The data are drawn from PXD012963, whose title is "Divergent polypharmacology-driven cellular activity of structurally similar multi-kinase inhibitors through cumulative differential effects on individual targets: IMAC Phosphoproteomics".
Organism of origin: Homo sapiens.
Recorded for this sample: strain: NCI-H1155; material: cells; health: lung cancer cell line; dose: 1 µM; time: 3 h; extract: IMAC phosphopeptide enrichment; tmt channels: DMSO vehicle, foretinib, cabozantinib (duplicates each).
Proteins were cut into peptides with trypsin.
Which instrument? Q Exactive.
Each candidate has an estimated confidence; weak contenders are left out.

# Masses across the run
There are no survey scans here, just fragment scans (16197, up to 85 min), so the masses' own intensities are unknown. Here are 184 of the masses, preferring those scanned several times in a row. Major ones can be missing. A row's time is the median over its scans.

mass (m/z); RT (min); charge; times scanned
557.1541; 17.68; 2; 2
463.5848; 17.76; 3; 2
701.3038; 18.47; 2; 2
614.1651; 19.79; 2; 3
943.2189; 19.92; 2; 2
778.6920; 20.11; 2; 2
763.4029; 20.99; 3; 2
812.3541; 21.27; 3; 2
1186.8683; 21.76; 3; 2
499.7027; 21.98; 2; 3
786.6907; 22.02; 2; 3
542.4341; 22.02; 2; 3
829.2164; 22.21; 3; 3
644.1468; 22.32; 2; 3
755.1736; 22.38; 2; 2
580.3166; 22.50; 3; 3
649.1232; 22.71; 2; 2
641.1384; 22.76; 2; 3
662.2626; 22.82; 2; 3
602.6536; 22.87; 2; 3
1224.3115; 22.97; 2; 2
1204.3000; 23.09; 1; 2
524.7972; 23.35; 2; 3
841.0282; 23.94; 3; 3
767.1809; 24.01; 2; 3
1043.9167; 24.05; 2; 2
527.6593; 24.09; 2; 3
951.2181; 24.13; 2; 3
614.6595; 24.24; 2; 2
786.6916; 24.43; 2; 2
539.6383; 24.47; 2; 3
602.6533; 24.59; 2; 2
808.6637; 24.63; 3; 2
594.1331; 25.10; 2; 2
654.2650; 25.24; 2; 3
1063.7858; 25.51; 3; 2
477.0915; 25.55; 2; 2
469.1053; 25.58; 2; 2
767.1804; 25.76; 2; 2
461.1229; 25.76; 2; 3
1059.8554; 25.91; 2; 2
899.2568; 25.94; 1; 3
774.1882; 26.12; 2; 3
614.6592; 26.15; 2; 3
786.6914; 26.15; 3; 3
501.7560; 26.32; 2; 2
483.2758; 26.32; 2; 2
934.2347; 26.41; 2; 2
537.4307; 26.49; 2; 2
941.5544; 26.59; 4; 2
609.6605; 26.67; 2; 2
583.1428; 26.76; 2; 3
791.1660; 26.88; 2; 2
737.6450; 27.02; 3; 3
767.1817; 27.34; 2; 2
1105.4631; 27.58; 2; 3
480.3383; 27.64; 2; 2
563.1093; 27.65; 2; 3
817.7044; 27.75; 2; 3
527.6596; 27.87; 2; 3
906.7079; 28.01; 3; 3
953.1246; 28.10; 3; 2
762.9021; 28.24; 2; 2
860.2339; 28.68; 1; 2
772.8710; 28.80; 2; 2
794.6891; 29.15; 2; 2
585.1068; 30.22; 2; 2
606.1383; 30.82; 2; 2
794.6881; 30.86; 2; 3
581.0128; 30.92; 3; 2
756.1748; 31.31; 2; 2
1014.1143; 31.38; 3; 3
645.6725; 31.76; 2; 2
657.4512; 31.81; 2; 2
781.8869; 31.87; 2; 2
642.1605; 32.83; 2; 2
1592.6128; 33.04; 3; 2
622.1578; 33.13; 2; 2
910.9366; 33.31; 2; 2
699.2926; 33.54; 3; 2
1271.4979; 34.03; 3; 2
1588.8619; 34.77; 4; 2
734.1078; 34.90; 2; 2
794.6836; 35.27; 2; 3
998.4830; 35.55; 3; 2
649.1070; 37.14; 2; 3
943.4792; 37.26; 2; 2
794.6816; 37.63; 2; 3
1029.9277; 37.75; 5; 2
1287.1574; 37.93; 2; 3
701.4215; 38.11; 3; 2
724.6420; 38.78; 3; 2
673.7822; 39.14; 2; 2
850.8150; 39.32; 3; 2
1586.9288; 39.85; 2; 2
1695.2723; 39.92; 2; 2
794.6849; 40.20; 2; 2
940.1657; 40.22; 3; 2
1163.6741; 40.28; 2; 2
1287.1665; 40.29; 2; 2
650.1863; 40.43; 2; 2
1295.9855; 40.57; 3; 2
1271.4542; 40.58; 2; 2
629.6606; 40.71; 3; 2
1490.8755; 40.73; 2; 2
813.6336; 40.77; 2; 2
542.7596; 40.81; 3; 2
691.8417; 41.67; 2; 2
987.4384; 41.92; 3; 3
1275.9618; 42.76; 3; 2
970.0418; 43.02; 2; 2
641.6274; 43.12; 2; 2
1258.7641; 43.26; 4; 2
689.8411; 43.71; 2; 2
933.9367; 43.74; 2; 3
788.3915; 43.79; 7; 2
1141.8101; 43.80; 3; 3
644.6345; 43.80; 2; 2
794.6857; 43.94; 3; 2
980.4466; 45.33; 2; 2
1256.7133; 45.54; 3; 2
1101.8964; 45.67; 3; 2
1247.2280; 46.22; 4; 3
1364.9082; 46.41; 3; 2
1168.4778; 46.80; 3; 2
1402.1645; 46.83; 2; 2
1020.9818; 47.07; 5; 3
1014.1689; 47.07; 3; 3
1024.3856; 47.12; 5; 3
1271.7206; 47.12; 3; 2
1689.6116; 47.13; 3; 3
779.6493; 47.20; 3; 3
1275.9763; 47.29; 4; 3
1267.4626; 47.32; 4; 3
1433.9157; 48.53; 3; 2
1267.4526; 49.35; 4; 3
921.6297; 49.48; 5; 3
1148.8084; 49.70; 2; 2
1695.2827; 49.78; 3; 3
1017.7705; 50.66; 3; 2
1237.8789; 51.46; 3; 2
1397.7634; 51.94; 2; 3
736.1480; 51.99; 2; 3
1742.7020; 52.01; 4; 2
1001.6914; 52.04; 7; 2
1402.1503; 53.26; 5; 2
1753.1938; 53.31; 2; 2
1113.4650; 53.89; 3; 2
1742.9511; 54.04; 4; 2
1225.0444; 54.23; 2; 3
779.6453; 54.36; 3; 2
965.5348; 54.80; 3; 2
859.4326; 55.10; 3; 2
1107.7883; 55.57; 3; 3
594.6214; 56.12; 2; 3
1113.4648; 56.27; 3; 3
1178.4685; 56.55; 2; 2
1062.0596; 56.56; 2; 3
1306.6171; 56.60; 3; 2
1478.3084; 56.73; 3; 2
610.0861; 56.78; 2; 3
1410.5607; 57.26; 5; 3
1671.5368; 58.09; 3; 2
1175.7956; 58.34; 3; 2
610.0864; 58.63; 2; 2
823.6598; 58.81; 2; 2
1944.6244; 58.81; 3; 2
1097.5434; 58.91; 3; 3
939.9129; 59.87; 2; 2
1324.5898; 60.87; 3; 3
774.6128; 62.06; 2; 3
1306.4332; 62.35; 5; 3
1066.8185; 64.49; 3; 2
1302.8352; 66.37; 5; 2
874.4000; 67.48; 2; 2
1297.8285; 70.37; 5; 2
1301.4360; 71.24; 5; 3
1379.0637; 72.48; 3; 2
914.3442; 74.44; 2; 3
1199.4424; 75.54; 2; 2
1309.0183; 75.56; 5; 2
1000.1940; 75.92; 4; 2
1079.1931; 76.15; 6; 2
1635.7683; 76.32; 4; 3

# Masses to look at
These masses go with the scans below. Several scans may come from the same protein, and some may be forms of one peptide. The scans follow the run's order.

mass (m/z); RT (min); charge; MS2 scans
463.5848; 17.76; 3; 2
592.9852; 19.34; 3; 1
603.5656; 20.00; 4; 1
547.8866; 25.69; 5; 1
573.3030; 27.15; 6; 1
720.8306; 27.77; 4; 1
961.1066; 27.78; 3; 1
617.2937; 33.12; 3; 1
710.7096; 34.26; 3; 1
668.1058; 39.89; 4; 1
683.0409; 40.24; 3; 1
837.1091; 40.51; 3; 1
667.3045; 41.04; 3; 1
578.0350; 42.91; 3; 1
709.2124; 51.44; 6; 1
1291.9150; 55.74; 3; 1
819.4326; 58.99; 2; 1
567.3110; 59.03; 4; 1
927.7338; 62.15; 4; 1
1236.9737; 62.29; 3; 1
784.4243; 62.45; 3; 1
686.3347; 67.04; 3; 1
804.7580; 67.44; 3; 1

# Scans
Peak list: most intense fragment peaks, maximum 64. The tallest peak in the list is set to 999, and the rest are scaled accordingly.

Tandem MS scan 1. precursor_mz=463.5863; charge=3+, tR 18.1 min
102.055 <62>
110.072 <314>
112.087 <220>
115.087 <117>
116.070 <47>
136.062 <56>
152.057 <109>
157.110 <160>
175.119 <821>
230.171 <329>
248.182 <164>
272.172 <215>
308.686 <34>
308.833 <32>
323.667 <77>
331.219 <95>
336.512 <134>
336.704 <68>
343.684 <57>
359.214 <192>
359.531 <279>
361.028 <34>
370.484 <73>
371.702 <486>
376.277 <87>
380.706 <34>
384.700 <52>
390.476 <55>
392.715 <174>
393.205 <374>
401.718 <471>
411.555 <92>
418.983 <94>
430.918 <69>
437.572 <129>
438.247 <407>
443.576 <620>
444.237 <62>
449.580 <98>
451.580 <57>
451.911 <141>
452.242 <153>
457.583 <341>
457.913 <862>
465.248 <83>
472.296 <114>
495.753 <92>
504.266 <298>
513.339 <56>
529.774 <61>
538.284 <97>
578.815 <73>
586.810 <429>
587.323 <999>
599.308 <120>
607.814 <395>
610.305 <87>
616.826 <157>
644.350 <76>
Peak labels:
y1 +R 175.119
y2 +R 331.219
y4++ +RE 308.686
y6++ +GE 401.718
b1 +[+229.1629]-E 359.214
b2 +L 472.296
b3 +D 587.323
b4 +G 644.350
b6++ +ER 465.248
b7++ +E 529.774
b8++ +R 607.814
y1-H2O 157.110
y6-H2O++ 392.715
y6-NH3++ 393.205
b8-NH3++ 599.308
prec-H2O+++ 457.583
prec-NH3+++ 457.913
immonium E 102.055
immonium R-NH3 112.087
cleaved tag 230.171
First choice: [+229.1629]-ELDGERERR
Estimated confidence: high

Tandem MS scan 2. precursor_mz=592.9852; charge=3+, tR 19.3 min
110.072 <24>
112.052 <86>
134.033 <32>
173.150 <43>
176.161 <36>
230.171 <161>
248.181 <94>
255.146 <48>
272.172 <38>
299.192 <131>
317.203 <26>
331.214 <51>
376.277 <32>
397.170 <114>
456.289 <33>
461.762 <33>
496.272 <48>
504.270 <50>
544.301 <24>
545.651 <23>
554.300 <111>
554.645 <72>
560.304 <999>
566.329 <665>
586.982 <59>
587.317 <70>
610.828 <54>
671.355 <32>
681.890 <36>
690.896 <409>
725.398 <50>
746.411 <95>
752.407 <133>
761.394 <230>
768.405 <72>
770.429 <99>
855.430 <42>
Peak labels:
y2 +PR 272.172
y6 671.355
y7 +P 768.405
y8 +S 855.430
y11++ +PAK[+229.1629] 690.896
b1 +[+229.1629]-S[+79.9663] 397.170
b4++ +PAK[+229.1629] 461.762
b7++ +SPN 610.828
y2-NH3 255.146
y11-H2O++ 681.890
b5-H3PO4++ 456.289
b5-H2O++ 496.272
prec-H2O+++ 586.982
prec-NH3+++ 587.317
cleaved tag 230.171
First choice: [+229.1629]-S[+79.9663]PAK[+229.1629]SPNPSTPR
Estimated confidence: high

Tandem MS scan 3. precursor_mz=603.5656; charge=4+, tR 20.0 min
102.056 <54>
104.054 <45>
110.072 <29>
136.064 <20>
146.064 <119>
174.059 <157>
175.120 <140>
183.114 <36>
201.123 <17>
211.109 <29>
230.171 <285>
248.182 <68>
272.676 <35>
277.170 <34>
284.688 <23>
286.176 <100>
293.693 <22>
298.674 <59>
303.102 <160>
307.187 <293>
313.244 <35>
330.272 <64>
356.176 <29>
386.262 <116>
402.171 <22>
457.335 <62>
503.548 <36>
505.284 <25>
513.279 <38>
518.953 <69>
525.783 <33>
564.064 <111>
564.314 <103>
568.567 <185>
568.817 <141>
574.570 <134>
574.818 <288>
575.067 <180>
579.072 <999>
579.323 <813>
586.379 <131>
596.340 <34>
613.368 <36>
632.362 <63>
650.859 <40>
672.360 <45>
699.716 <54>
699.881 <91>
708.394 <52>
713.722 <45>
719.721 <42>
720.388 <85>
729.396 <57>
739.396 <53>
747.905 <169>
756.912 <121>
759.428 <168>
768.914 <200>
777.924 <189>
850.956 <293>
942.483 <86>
Peak labels:
y1 +R 175.120
y4++ +GRR 272.676
y5++ +S[+79.9663] 356.176
b1 +[+42.0106]-M 174.059
b2 +E 303.102
b3 +V 402.171
b4 +K[+229.1629] 759.428
b9++ 632.362
b13++ 850.956
y5-H3PO4 613.368
y5-H3PO4++ 307.187
y9-H3PO4++ 525.783
y13-H3PO4++ 729.396
y14-H3PO4++ 777.924
a1 146.064
prec-H3PO4++++ 579.072
internal-EVK[+229.1629] 586.379
immonium E 102.056
immonium M 104.054
cleaved tag 230.171
prec-H3PO4++++ 13C 579.323
First choice: [+42.0106]-MEVK[+229.1629]PPPGRPQPDS[+79.9663]GRRR
Estimated confidence: high

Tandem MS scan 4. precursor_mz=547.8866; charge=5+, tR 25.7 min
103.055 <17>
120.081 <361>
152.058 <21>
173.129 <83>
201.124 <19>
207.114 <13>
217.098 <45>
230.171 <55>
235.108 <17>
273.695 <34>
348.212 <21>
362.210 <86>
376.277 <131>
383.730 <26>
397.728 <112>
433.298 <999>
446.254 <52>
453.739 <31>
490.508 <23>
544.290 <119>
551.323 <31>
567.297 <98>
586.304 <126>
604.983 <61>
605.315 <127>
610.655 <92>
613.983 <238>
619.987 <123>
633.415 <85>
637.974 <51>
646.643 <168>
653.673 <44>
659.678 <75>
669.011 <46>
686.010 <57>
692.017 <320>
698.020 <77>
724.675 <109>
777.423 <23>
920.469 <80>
Peak labels:
y1 +K[+229.1629] 376.277
y2 +G 433.298
y3++ +L 273.695
y4 +S 633.415
b4++ 362.210
b5++ +A 397.728
b6++ +P 446.254
b8++ +PL 551.323
b12+++ 544.290
b5-NH3 777.423
internal-SL-CO 173.129
internal-SL 201.124
internal-FS-CO 207.114
internal-FS-H2O 217.098
internal-FS 235.108
immonium F 120.081
cleaved tag 230.171
First choice: [+229.1629]-HRAEAPPLEREDS[+79.9663]GTFSLGK[+229.1629]
Estimated confidence: medium
Runners-up: [+229.1629]-HRAEAPPLEREDSGT[+79.9663]FSLGK[+229.1629] (very low)

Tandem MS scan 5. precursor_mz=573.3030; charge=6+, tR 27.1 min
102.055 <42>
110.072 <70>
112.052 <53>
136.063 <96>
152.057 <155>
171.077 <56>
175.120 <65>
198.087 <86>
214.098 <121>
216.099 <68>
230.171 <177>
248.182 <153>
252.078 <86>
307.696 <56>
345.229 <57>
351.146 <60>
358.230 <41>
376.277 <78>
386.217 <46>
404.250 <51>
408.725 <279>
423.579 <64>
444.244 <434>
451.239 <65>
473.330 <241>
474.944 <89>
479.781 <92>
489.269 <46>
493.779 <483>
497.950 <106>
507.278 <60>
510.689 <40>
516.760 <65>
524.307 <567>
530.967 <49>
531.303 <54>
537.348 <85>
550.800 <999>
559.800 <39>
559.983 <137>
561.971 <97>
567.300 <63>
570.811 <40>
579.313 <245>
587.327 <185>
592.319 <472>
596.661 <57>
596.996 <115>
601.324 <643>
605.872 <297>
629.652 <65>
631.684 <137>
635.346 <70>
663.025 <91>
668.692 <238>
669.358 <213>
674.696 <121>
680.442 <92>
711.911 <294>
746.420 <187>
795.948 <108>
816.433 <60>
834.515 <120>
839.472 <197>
Peak labels:
y1 +K[+229.1629] 376.277
y2 +P 473.330
y6++ 605.872
y6+++ 404.250
y8++ +PD 711.911
y8+++ 474.944
b3++ +[+229.1629]-RLD 307.696
b5++ +SD 408.725
b6++ +A 444.244
b7++ +V 493.779
b8++ +N 550.800
b9++ +T 601.324
y9-H3PO4++ 746.420
y11-H3PO4++ 839.472
b9-H2O++ 592.319
internal-NT-H2O 198.087
internal-NT 216.099
immonium E 102.055
immonium H 110.072
cleaved tag 230.171
First choice: [+229.1629]-RLDSDAVNTIESQSVS[+79.9663]PDHNK[+229.1629]EPK[+229.1629] as its M+1 isotope
Estimated confidence: fairly high

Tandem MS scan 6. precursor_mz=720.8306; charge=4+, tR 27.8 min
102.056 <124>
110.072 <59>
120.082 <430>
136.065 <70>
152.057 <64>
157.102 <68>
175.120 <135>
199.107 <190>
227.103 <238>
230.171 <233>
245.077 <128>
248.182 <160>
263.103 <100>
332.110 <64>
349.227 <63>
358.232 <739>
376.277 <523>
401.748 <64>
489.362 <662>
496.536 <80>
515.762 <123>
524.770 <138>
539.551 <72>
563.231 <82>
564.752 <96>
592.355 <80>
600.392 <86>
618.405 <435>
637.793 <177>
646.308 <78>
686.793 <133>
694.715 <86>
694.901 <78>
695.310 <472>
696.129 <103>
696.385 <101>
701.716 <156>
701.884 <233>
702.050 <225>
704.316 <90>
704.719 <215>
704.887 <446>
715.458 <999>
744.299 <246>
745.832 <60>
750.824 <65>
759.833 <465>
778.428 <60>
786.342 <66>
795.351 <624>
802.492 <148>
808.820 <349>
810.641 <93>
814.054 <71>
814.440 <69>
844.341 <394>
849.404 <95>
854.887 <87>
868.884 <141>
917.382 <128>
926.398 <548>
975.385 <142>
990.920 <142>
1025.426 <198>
Peak labels:
y1 +K[+229.1629] 376.277
y2 +L 489.362
y3 +E 618.405
y4 +P 715.458
y4++ 358.232
y5 +S 802.492
y5++ 401.748
b6++ 564.752
b8++ +ED 686.793
b9++ +D 744.299
b9+++ 496.536
b10++ +E 808.820
b10+++ 539.551
b11++ +A 844.341
b11+++ 563.231
b13++ +FD 975.385
y3-H2O 600.392
y4-H2O++ 349.227
b3-H3PO4 592.355
b4-H3PO4 778.428
b6-H3PO4++ 515.762
b8-H3PO4++ 637.793
b9-H3PO4++ 695.310
b10-H3PO4++ 759.833
b11-H3PO4++ 795.351
b12-H3PO4++ 868.884
b13-H3PO4++ 926.398
b14-H3PO4++ 990.920
internal-PE-CO 199.107
internal-PE 227.103
internal-DE 245.077
internal-FD 263.103
internal-DES 332.110
immonium E 102.056
immonium H 110.072
immonium F 120.082
cleaved tag 230.171
First choice: [+229.1629]-RHS[+79.9663]WHDEDDEAFDESPELK[+229.1629]
Estimated confidence: high

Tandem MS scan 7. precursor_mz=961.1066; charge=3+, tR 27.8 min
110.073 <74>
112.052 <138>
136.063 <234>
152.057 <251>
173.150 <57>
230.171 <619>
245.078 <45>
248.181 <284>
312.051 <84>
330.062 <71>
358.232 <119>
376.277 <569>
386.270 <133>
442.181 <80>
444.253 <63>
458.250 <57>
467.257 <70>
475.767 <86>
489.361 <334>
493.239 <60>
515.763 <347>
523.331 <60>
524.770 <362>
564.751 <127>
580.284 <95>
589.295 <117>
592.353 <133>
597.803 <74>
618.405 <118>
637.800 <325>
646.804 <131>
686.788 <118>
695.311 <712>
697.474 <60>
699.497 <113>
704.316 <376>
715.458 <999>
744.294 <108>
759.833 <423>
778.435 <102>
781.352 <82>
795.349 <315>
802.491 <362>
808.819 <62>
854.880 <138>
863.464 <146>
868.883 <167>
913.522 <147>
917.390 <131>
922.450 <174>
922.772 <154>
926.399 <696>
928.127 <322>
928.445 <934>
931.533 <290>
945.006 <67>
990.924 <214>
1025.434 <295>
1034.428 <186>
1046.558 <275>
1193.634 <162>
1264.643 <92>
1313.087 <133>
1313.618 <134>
Peak labels:
y1 +K[+229.1629] 376.277
y2 +L 489.361
y3 +E 618.405
y4 +P 715.458
y4++ 358.232
y5 +S 802.491
y6 +E 931.533
y7 +D 1046.558
y8 +F 1193.634
b1 +[+229.1629]-R 386.270
b2 +H 523.331
b6++ 564.751
b8++ +ED 686.788
b9++ +D 744.294
b10++ +E 808.819
y6-H2O 913.522
b3-H3PO4 592.353
b4-H3PO4 778.435
b5-H3PO4++ 458.250
b6-H3PO4++ 515.763
b7-H3PO4++ 580.284
b8-H3PO4++ 637.800
b9-H3PO4++ 695.311
b10-H3PO4++ 759.833
b11-H3PO4++ 795.349
b12-H3PO4++ 868.883
b13-H3PO4++ 926.399
b14-H3PO4++ 990.924
b15-H3PO4++ 1034.428
internal-DE 245.078
immonium H 110.073
cleaved tag 230.171
First choice: [+229.1629]-RHS[+79.9663]WHDEDDEAFDESPELK[+229.1629] as its M+1 isotope
Estimated confidence: high

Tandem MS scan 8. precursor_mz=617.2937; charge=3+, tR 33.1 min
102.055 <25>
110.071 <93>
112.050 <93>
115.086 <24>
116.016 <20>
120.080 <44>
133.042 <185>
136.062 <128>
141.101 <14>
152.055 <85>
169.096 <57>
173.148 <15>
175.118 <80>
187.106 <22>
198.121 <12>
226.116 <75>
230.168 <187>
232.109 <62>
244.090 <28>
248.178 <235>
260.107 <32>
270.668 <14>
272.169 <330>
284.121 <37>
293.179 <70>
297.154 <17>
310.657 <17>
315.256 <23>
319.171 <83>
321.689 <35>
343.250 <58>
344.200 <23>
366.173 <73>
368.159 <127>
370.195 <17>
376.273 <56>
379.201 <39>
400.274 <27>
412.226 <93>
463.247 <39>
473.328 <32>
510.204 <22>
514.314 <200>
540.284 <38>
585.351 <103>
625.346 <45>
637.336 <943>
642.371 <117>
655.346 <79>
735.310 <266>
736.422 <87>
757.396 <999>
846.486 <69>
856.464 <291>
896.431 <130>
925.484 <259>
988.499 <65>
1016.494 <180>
Peak labels:
y1 +R 175.118
y2 +P 272.169
y4 +AS[+79.9663] 510.204
y6 +PQ 735.310
y6++ 368.159
b1 +[+229.1629]-L 343.250
b2 +G 400.274
b3 +N 514.314
b4 +A 585.351
b5 +G 642.371
b6 +D 757.396
b7 +V 856.464
b8 +C[+57.0215] 1016.494
y4-H3PO4 412.226
y5-H3PO4 540.284
y6-H3PO4 637.336
y6-H3PO4++ 319.171
y8-H3PO4 896.431
b5-NH3 625.346
a1 315.256
a8 988.499
internal-PQ-CO 198.121
internal-PQ 226.116
internal-AGD 244.090
internal-PQA 297.154
immonium C(cam) 133.042
cleaved tag 230.168
First choice: [+229.1629]-LGNAGDVC[+57.0215]VPQAS[+79.9663]PR
Estimated confidence: high

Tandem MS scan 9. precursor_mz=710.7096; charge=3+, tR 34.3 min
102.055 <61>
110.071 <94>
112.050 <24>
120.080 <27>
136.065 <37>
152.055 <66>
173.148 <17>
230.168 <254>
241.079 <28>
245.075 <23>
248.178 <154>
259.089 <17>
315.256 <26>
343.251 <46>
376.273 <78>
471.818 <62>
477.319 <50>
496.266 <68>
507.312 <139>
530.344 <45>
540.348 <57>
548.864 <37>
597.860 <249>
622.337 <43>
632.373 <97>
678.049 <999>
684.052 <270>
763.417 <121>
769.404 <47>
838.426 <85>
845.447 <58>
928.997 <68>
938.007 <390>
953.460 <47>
Peak labels:
y1 +K[+229.1629] 376.273
y2 +M 507.312
y3 +D 622.337
y4 +F 769.404
b1 +[+229.1629]-I 343.251
b4++ +LK[+229.1629]E 471.818
b5++ +H 540.348
b6++ +D 597.860
y5-H3PO4 838.426
y10-H3PO4++ 845.447
b7-H3PO4++ 632.373
b9-H3PO4++ 763.417
a1 315.256
prec-H3PO4+++ 678.049
immonium E 102.055
immonium H 110.071
immonium F 120.080
cleaved tag 230.168
First choice: [+229.1629]-ILK[+229.1629]EHDS[+79.9663]FDMK[+229.1629]
Estimated confidence: high

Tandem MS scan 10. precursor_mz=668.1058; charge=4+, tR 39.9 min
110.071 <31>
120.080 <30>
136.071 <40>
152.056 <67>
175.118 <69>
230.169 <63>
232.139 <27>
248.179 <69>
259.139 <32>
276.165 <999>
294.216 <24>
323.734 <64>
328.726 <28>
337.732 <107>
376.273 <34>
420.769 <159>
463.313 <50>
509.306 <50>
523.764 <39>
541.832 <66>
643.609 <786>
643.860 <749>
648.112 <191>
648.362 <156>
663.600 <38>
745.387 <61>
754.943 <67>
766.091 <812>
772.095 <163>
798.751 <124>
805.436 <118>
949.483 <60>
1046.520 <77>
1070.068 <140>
Peak labels:
y1 +R 175.118
y2 +T 276.165
y10 1046.520
y10++ 523.764
y14++ 745.387
b1++ +[+229.1629]-K[+229.1629] 294.216
b18+++ 798.751
y2-NH3 259.139
b2-H3PO4++ 328.726
b4-H3PO4++ 420.769
b6-H3PO4++ 541.832
prec-H3PO4++++ 643.609
prec-H2O++++ 663.600
immonium F 120.080
cleaved tag 230.169
prec-H3PO4++++ 13C 643.860
First choice: [+229.1629]-K[+229.1629]S[+79.9663]PSLESLSRPPSLGFGDTR
Estimated confidence: medium
Runners-up: [+229.1629]-K[+229.1629]SPS[+79.9663]LESLSRPPSLGFGDTR (very low)

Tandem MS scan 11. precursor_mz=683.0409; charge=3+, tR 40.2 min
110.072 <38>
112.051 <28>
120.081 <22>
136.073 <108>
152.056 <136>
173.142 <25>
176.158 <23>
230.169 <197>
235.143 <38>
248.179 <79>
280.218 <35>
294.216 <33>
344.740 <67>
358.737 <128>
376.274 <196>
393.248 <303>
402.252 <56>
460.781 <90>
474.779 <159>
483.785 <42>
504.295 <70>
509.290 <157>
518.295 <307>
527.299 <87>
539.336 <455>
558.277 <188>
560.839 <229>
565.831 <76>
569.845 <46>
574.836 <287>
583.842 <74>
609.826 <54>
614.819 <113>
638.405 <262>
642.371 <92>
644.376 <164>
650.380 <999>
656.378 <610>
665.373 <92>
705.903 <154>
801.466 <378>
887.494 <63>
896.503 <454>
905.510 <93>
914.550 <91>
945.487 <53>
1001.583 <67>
Peak labels:
y1 +K[+229.1629] 376.274
y2 +Y 539.336
y3 +V 638.405
y4 +Y 801.466
y5 +I 914.550
y6 +S 1001.583
b1++ +[+229.1629]-K[+229.1629] 294.216
b2++ +E 358.737
b3-H3PO4++ 393.248
b4-H3PO4++ 474.779
b5-H3PO4++ 518.295
b5-H2O++ 558.277
b6-H3PO4++ 574.836
b6-H2O++ 614.819
b8-H3PO4++ 705.903
prec-H3PO4+++ 650.380
immonium Y 136.073
cleaved tag 230.169
First choice: [+229.1629]-K[+229.1629]ES[+79.9663]YSIYVYK[+229.1629]
Estimated confidence: fairly high
Runners-up: [+229.1629]-K[+229.1629]ESYS[+79.9663]IYVYK[+229.1629] (very low)

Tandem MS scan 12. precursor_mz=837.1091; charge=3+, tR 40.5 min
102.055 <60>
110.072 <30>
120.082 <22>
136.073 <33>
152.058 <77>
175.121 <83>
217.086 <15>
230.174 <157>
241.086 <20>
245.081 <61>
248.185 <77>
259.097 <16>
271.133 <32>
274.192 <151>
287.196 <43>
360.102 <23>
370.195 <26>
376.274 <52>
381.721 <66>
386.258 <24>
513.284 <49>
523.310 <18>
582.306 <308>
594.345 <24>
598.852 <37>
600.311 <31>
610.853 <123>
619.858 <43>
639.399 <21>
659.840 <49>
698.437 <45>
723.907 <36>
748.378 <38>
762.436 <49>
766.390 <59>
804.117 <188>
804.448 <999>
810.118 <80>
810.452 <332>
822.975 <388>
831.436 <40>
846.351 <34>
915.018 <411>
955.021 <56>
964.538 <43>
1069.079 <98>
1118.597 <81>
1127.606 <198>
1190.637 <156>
Peak labels:
y1 +R 175.121
y2 +V 274.192
y8 964.538
y10 +PE 1190.637
y12++ +PK[+229.1629] 822.975
y14++ +PS 915.018
b1 +[+229.1629]-G 287.196
b3 +PE 513.284
b8++ 659.840
b4-H3PO4 582.306
b6-H3PO4 766.390
b6-H2O 846.351
b8-H3PO4++ 610.853
b10-H3PO4++ 723.907
b14-H3PO4++ 955.021
b16-H3PO4++ 1069.079
b17-H3PO4++ 1118.597
prec-H3PO4+++ 804.117
internal-PSPK[+229.1629] 639.399
immonium E 102.055
prec-H3PO4+++ 13C 804.448
First choice: [+229.1629]-GPES[+79.9663]PSPK[+229.1629]PEYSVIVEVR as its M+1 isotope
Estimated confidence: fairly high
Runners-up: [+229.1629]-GPESPS[+79.9663]PK[+229.1629]PEYSVIVEVR as its M+1 isotope (very low)

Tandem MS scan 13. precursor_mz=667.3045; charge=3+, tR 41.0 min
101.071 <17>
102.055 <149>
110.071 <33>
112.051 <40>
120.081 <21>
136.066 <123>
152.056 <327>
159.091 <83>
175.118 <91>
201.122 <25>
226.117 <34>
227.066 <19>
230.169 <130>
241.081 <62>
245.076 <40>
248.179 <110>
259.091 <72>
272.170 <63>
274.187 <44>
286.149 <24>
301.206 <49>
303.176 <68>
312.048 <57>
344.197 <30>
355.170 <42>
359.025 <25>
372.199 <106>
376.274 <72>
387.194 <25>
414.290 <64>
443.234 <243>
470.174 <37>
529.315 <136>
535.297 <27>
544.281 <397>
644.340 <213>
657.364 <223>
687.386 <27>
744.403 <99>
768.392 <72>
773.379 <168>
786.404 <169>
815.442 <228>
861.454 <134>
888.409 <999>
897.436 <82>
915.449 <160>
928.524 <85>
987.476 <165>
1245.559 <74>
Peak labels:
y1 +R 175.118
y2 +Q 303.176
y3 +S[+79.9663] 470.174
b1 +[+229.1629]-A 301.206
b2 +L 414.290
b3 +D 529.315
b4 +D 644.340
b5 +E 773.379
b6 +D 888.409
b7 +V 987.476
b9 +EE 1245.559
y2-NH3 286.149
y3-H3PO4 372.199
y4-H3PO4 443.234
y5-H3PO4 544.281
y6-H3PO4 657.364
y7-H3PO4 786.404
y8-H3PO4 915.449
internal-DE-H2O 227.066
internal-EE-H2O 241.081
internal-DE 245.076
internal-EE 259.091
immonium Q 101.071
immonium E 102.055
cleaved tag 230.169
First choice: [+229.1629]-ALDDEDVEELTAS[+79.9663]QR
Estimated confidence: high

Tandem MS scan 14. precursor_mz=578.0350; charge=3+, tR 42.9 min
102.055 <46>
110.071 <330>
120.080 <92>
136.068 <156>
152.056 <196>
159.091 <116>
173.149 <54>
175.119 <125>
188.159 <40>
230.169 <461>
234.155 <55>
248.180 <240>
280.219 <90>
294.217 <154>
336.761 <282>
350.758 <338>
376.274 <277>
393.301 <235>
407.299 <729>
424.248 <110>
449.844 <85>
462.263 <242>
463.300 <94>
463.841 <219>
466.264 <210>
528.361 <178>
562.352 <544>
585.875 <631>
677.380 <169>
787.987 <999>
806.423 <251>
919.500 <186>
Peak labels:
y1 +K[+229.1629] 376.274
y2 +W 562.352
y3 +D 677.380
y4 +E 806.423
y5 +I 919.500
b1++ +[+229.1629]-K[+229.1629] 294.217
b2++ +I 350.758
b3++ +L 407.299
b4++ +I 463.841
b5++ +E 528.361
b6++ +D 585.875
immonium E 102.055
immonium W 159.091
cleaved tag 230.169
First choice: [+229.1629]-K[+229.1629]ILIEDWK[+229.1629]
Estimated confidence: high

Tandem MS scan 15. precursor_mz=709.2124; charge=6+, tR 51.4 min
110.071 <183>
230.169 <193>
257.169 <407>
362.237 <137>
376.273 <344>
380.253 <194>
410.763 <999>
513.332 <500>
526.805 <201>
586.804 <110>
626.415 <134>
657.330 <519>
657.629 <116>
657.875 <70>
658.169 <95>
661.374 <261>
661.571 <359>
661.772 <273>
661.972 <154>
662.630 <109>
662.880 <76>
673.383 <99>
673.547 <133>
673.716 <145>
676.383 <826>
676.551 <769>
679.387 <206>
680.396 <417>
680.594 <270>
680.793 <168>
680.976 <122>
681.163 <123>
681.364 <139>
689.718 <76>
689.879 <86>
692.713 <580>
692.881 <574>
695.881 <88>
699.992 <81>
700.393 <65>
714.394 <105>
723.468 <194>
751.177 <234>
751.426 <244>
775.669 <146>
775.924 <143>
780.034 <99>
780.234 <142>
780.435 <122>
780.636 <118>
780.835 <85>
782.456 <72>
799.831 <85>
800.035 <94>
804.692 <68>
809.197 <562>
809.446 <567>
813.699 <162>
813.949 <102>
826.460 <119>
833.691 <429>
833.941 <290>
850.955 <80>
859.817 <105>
Peak labels:
y1 +K[+229.1629] 376.273
y2 +H 513.332
y2++ 257.169
y3 +L 626.415
y4 +P 723.468
y4++ 362.237
y17+++ 714.394
immonium H 110.071
cleaved tag 230.169
First choice: [+229.1629]-EPEPQYFRFEGVWLTETGMALLRNLTMSPLHK[+229.1629] as its M+1 isotope
Estimated confidence: low
Runners-up: [+229.1629]-EPEPQYFRFEGVWLTETGMALLRN[+0.9840]LTMSPLHK[+229.1629] (very low)

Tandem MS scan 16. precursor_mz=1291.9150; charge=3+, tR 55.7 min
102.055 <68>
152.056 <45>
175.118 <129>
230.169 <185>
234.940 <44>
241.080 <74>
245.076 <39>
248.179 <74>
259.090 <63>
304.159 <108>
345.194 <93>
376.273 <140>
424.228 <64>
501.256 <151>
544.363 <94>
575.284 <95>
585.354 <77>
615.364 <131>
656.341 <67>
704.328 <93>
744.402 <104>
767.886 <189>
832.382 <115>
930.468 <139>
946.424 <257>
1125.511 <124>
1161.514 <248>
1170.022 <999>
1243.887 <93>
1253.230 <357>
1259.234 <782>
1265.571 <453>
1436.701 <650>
Peak labels:
y1 +R 175.118
y2 +E 304.159
y9 1125.511
y12 +PTI 1436.701
b1 +[+229.1629]-D 345.194
b3 +TE 575.284
b4 +E 704.328
b5 +Q 832.382
b6 +N 946.424
y16-H3PO4++ 930.468
internal-EE-H2O 241.080
internal-ED 245.076
internal-EE 259.090
immonium E 102.055
cleaved tag 230.169
First choice: [+229.1629]-DTEEQNPETVNWEDRPST[+79.9663]PTILGYEVMEER
Estimated confidence: medium
Runners-up: [+229.1629]-DTEEQNPETVNWEDRPS[+79.9663]TPTILGYEVMEER (very low)

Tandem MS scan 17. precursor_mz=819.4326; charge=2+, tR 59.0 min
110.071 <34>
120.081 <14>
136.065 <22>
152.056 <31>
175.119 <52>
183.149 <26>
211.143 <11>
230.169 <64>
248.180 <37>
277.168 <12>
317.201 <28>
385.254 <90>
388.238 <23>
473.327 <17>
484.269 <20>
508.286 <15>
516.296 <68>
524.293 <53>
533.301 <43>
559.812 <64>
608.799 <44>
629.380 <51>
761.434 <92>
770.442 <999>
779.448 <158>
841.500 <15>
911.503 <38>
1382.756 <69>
Peak labels:
y1 +R 175.119
y3 +PL 385.254
b1 +[+229.1629]-S 317.201
b2 +A 388.238
b3 +Q 516.296
b4 +I 629.380
y8-H3PO4 911.503
prec-H3PO4++ 770.442
internal-PL-CO 183.149
internal-PL 211.143
cleaved tag 230.169
First choice: [+229.1629]-SAQIWSLAS[+79.9663]PLR
Estimated confidence: fairly high
Runners-up: [+229.1629]-SAQIWS[+79.9663]LASPLR (very low)

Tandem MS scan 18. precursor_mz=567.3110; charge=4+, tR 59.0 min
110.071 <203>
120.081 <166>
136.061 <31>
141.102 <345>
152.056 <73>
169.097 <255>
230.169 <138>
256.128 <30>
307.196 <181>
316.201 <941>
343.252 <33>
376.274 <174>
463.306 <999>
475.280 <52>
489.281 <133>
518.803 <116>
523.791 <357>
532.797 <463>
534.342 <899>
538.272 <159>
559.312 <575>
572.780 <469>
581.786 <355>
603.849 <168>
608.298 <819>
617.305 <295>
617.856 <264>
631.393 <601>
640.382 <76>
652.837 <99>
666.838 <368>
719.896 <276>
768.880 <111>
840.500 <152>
Peak labels:
y1 +K[+229.1629] 376.274
y2 +S 463.306
y3 +A 534.342
y4 +P 631.393
y4++ 316.201
b1 +[+229.1629]-I 343.252
b7++ 538.272
b8++ +S 581.786
b9++ +A 617.305
b10++ +V 666.838
b12++ +FG 768.880
y4-H2O++ 307.196
b4-H3PO4 640.382
b6-H3PO4 840.500
b7-H3PO4++ 489.281
b8-H3PO4++ 532.797
b8-H2O++ 572.780
b9-H2O++ 608.298
b10-H3PO4++ 617.856
b12-H3PO4++ 719.896
internal-PA-CO 141.102
internal-PA 169.097
internal-PAS 256.128
immonium H 110.071
immonium F 120.081
cleaved tag 230.169
First choice: [+229.1629]-ILS[+79.9663]DVTHSAVFGVPASK[+229.1629]
Estimated confidence: fairly high
Runners-up: [+229.1629]-ILSDVT[+79.9663]HSAVFGVPASK[+229.1629] (very low)

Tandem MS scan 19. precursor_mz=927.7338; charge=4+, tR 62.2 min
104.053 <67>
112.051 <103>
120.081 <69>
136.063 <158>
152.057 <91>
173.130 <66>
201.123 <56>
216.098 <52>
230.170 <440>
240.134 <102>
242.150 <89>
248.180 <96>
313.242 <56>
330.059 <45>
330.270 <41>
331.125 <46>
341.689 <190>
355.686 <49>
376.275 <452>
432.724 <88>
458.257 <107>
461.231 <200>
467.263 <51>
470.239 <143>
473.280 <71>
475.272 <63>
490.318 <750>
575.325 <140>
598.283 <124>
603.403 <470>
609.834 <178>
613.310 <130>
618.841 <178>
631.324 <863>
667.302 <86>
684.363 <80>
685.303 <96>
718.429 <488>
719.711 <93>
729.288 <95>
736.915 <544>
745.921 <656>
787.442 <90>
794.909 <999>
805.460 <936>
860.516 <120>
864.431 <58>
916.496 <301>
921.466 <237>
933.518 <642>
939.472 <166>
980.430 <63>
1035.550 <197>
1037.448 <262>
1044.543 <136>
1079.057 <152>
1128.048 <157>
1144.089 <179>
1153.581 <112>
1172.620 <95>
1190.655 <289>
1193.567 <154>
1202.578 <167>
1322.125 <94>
Peak labels:
y1 +K[+229.1629] 376.275
y2 +N 490.318
y3 +L 603.403
y4 +D 718.429
y5 +S 805.460
y6 +Q 933.518
y6++ 467.263
y9 +GSL 1190.655
b3 +[+229.1629]-TGS 475.272
b8 980.430
b9 +G 1037.448
b12++ +PPK[+229.1629] 794.909
b20++ 1202.578
y5-H2O 787.442
y6-NH3 916.496
y6-H2O++ 458.257
b5-H3PO4 631.324
b9-H3PO4 939.472
b12-H3PO4++ 745.921
b19-H2O++ 1128.048
b20-H2O++ 1193.567
internal-SL 201.123
internal-SQ 216.098
internal-QL 242.150
internal-QSD 331.125
internal-PGSQLD 598.283
immonium M 104.053
cleaved tag 230.170
First choice: [+229.1629]-TGSSS[+79.9663]PPGGPPK[+229.1629]PGSQLDSMLGSLQSDLNK[+229.1629] as its M+1 isotope
Estimated confidence: low
Runners-up: [+229.1629]-TGSS[+79.9663]SPPGGPPK[+229.1629]PGSQLDSMLGSLQSDLNK[+229.1629] as its M+1 isotope (very low)

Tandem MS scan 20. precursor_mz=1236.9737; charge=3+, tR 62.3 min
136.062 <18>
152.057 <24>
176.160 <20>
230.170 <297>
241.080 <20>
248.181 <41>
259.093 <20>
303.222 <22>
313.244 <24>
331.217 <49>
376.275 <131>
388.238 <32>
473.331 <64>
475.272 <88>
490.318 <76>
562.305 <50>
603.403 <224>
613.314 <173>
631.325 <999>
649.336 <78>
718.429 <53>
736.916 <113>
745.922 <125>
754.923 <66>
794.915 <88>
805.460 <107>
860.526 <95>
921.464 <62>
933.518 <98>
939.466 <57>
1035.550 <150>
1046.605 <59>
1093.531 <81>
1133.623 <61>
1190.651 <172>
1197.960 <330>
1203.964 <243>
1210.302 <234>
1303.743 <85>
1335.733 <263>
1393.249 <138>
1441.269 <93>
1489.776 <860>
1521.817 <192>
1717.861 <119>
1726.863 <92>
Peak labels:
y1 +K[+229.1629] 376.275
y2 +N 490.318
y3 +L 603.403
y4 +D 718.429
y5 +S 805.460
y6 +Q 933.518
y7 +L 1046.605
y8 +S 1133.623
y9 +G 1190.651
y10 +L 1303.743
y12 +SM 1521.817
y21++ 1335.733
y24++ +PGG 1441.269
b1 +[+229.1629]-T 331.217
b2 +G 388.238
b3 +S 475.272
b4 +S 562.305
b12++ 794.915
b18++ 1093.531
b5-H3PO4 631.325
b9-H3PO4 939.466
b12-H3PO4++ 745.922
a1 303.222
cleaved tag 230.170
First choice: [+229.1629]-TGSSS[+79.9663]PPGGPPK[+229.1629]PGSQLDSMLGSLQSDLNK[+229.1629] as its M+2 isotope
Estimated confidence: fairly high

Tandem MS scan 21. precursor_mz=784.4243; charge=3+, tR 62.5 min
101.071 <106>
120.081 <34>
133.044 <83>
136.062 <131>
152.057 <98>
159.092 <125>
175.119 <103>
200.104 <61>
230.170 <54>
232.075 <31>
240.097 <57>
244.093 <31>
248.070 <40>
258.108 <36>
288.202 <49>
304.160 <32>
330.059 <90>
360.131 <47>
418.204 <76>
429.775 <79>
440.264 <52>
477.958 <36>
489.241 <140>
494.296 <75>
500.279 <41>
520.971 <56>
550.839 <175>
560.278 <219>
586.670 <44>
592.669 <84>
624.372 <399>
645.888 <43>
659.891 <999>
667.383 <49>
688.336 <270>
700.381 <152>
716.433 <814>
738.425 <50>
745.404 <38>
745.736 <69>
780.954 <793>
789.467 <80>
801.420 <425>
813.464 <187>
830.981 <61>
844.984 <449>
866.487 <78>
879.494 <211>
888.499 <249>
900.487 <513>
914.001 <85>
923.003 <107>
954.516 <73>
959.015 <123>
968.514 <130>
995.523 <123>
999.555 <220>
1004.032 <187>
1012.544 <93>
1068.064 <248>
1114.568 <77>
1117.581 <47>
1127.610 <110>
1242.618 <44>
Peak labels:
b4++ 429.775
b5++ +E 494.296
b6++ +L 550.839
b7++ +F 624.372
b8++ +A 659.891
b9++ +L 716.433
b10++ +E 780.954
b11++ +Q 844.984
b12++ +S 888.499
b13++ +C[+57.0215] 968.514
b14++ +A 1004.032
b15++ +Q 1068.064
b12-H2O++ 879.494
b14-NH3++ 995.523
internal-AQ 200.104
internal-C[+57.0215]A 232.075
internal-EQ-H2O 240.097
internal-SC[+57.0215] 248.070
internal-EQ 258.108
internal-C[+57.0215]AQ 360.131
immonium Q 101.071
immonium F 120.081
immonium C(cam) 133.044
cleaved tag 230.170
First choice: [+229.1629]-VGK[+229.1629]DELFALEQSC[+57.0215]AQVV
Estimated confidence: high

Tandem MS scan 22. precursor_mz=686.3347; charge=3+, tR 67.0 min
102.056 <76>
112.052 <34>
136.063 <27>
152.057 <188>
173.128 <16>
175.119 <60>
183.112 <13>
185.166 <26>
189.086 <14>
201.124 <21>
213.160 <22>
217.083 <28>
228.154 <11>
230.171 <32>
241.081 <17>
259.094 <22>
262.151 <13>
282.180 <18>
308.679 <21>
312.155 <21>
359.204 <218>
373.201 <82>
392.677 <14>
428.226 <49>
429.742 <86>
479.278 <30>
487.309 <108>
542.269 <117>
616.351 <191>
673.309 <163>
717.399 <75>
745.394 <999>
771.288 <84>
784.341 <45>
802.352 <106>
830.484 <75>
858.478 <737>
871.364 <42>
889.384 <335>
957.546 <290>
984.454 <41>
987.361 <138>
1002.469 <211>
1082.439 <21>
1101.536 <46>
Peak labels:
y1 +R 175.119
y2 +S 262.151
y3 +P 359.204
y6 +MNS[+79.9663] 771.288
y8 +SE 987.361
b3 +[+229.1629]-SGL 487.309
b4 +E 616.351
b5 +E 745.394
b6 +L 858.478
b7 +V 957.546
y4-H3PO4 428.226
y5-H3PO4 542.269
y6-H3PO4 673.309
y7-H3PO4 802.352
y8-H3PO4 889.384
y9-H3PO4 1002.469
y9-H2O 1082.439
y10-H3PO4 1101.536
a5 717.399
a6 830.484
internal-LS-CO 173.128
internal-LS-H2O 183.112
internal-LV-CO 185.166
internal-SE-CO 189.086
internal-LS 201.124
internal-LV 213.160
internal-SE 217.083
internal-EE-H2O 241.081
internal-EE 259.094
immonium E 102.056
cleaved tag 230.171
First choice: [+229.1629]-SGLEELVLSEMNS[+79.9663]PSR
Estimated confidence: high

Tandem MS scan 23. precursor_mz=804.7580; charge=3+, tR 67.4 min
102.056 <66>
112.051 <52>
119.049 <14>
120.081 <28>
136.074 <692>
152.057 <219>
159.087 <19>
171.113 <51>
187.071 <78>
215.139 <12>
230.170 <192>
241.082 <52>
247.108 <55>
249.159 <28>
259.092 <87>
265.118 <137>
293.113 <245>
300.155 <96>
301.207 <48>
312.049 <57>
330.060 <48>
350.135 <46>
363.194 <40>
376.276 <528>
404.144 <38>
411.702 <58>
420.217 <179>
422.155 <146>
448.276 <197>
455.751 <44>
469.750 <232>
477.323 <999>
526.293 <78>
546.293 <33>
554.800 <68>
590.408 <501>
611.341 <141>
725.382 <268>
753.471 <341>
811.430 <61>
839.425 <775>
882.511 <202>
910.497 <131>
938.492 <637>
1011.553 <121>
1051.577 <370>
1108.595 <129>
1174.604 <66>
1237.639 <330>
Peak labels: none
First choice: not identified

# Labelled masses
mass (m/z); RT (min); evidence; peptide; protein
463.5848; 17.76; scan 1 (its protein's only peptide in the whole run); [+229.1629]-ELDGERERR; TPM4 (rests on one peptide)
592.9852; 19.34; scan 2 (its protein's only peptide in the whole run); [+229.1629]-S[+79.9663]PAK[+229.1629]SPNPSTPR; RSL1D1 (rests on one peptide)
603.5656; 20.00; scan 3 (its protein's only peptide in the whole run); [+42.0106]-MEVK[+229.1629]PPPGRPQPDS[+79.9663]GRRR; HNRNPA3 (rests on one peptide)
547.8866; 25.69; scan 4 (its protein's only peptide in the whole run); [+229.1629]-HRAEAPPLEREDS[+79.9663]GTFSLGK[+229.1629] (site uncertain); PRKRA (rests on one peptide)
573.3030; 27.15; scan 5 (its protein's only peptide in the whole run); [+229.1629]-RLDSDAVNTIESQSVS[+79.9663]PDHNK[+229.1629]EPK[+229.1629] as its M+1 isotope; TRIT1 (rests on one peptide)
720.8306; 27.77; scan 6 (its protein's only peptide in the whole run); [+229.1629]-RHS[+79.9663]WHDEDDEAFDESPELK[+229.1629]; PCLO (rests on one peptide)
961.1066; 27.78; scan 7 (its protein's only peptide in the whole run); [+229.1629]-RHS[+79.9663]WHDEDDEAFDESPELK[+229.1629] as its M+1 isotope; PCLO (rests on one peptide)
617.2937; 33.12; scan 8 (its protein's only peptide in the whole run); [+229.1629]-LGNAGDVC[+57.0215]VPQAS[+79.9663]PR; CCDC8 (rests on one peptide)
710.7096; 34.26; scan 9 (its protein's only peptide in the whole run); [+229.1629]-ILK[+229.1629]EHDS[+79.9663]FDMK[+229.1629]; THADA (rests on one peptide)
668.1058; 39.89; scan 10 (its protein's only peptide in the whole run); [+229.1629]-K[+229.1629]S[+79.9663]PSLESLSRPPSLGFGDTR (site uncertain); SPECC1 (rests on one peptide)
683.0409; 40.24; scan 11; [+229.1629]-K[+229.1629]ES[+79.9663]YSIYVYK[+229.1629] (site uncertain); H2BC11 (or a close relative)
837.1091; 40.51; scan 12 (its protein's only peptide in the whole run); [+229.1629]-GPES[+79.9663]PSPK[+229.1629]PEYSVIVEVR as its M+1 isotope (site uncertain); MYT1 (rests on one peptide)
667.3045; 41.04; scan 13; [+229.1629]-ALDDEDVEELTAS[+79.9663]QR; MCM2
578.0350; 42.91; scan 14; [+229.1629]-K[+229.1629]ILIEDWK[+229.1629]; PRKCSH
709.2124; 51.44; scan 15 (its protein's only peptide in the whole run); [+229.1629]-EPEPQYFRFEGVWLTETGMALLRNLTMSPLHK[+229.1629] as its M+1 isotope (only a guess); KMT2D, if the peptide is right (rests on one peptide)
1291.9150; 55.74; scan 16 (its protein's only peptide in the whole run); [+229.1629]-DTEEQNPETVNWEDRPST[+79.9663]PTILGYEVMEER (site uncertain); SNX16 (rests on one peptide)
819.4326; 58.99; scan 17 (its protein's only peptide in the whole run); [+229.1629]-SAQIWSLAS[+79.9663]PLR (site uncertain); ZNF445 (rests on one peptide)
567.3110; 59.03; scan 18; [+229.1629]-ILS[+79.9663]DVTHSAVFGVPASK[+229.1629] (site uncertain); AAK1
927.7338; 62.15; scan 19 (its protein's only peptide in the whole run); [+229.1629]-TGSSS[+79.9663]PPGGPPK[+229.1629]PGSQLDSMLGSLQSDLNK[+229.1629] as its M+1 isotope (site uncertain); PXN (rests on one peptide)
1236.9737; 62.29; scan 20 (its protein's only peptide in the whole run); [+229.1629]-TGSSS[+79.9663]PPGGPPK[+229.1629]PGSQLDSMLGSLQSDLNK[+229.1629] as its M+2 isotope; PXN (rests on one peptide)
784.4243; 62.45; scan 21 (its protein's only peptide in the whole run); [+229.1629]-VGK[+229.1629]DELFALEQSC[+57.0215]AQVV; FSCN1 (rests on one peptide)
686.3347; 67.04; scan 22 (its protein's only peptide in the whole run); [+229.1629]-SGLEELVLSEMNS[+79.9663]PSR; GRIPAP1 (rests on one peptide)
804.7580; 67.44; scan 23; not assigned; -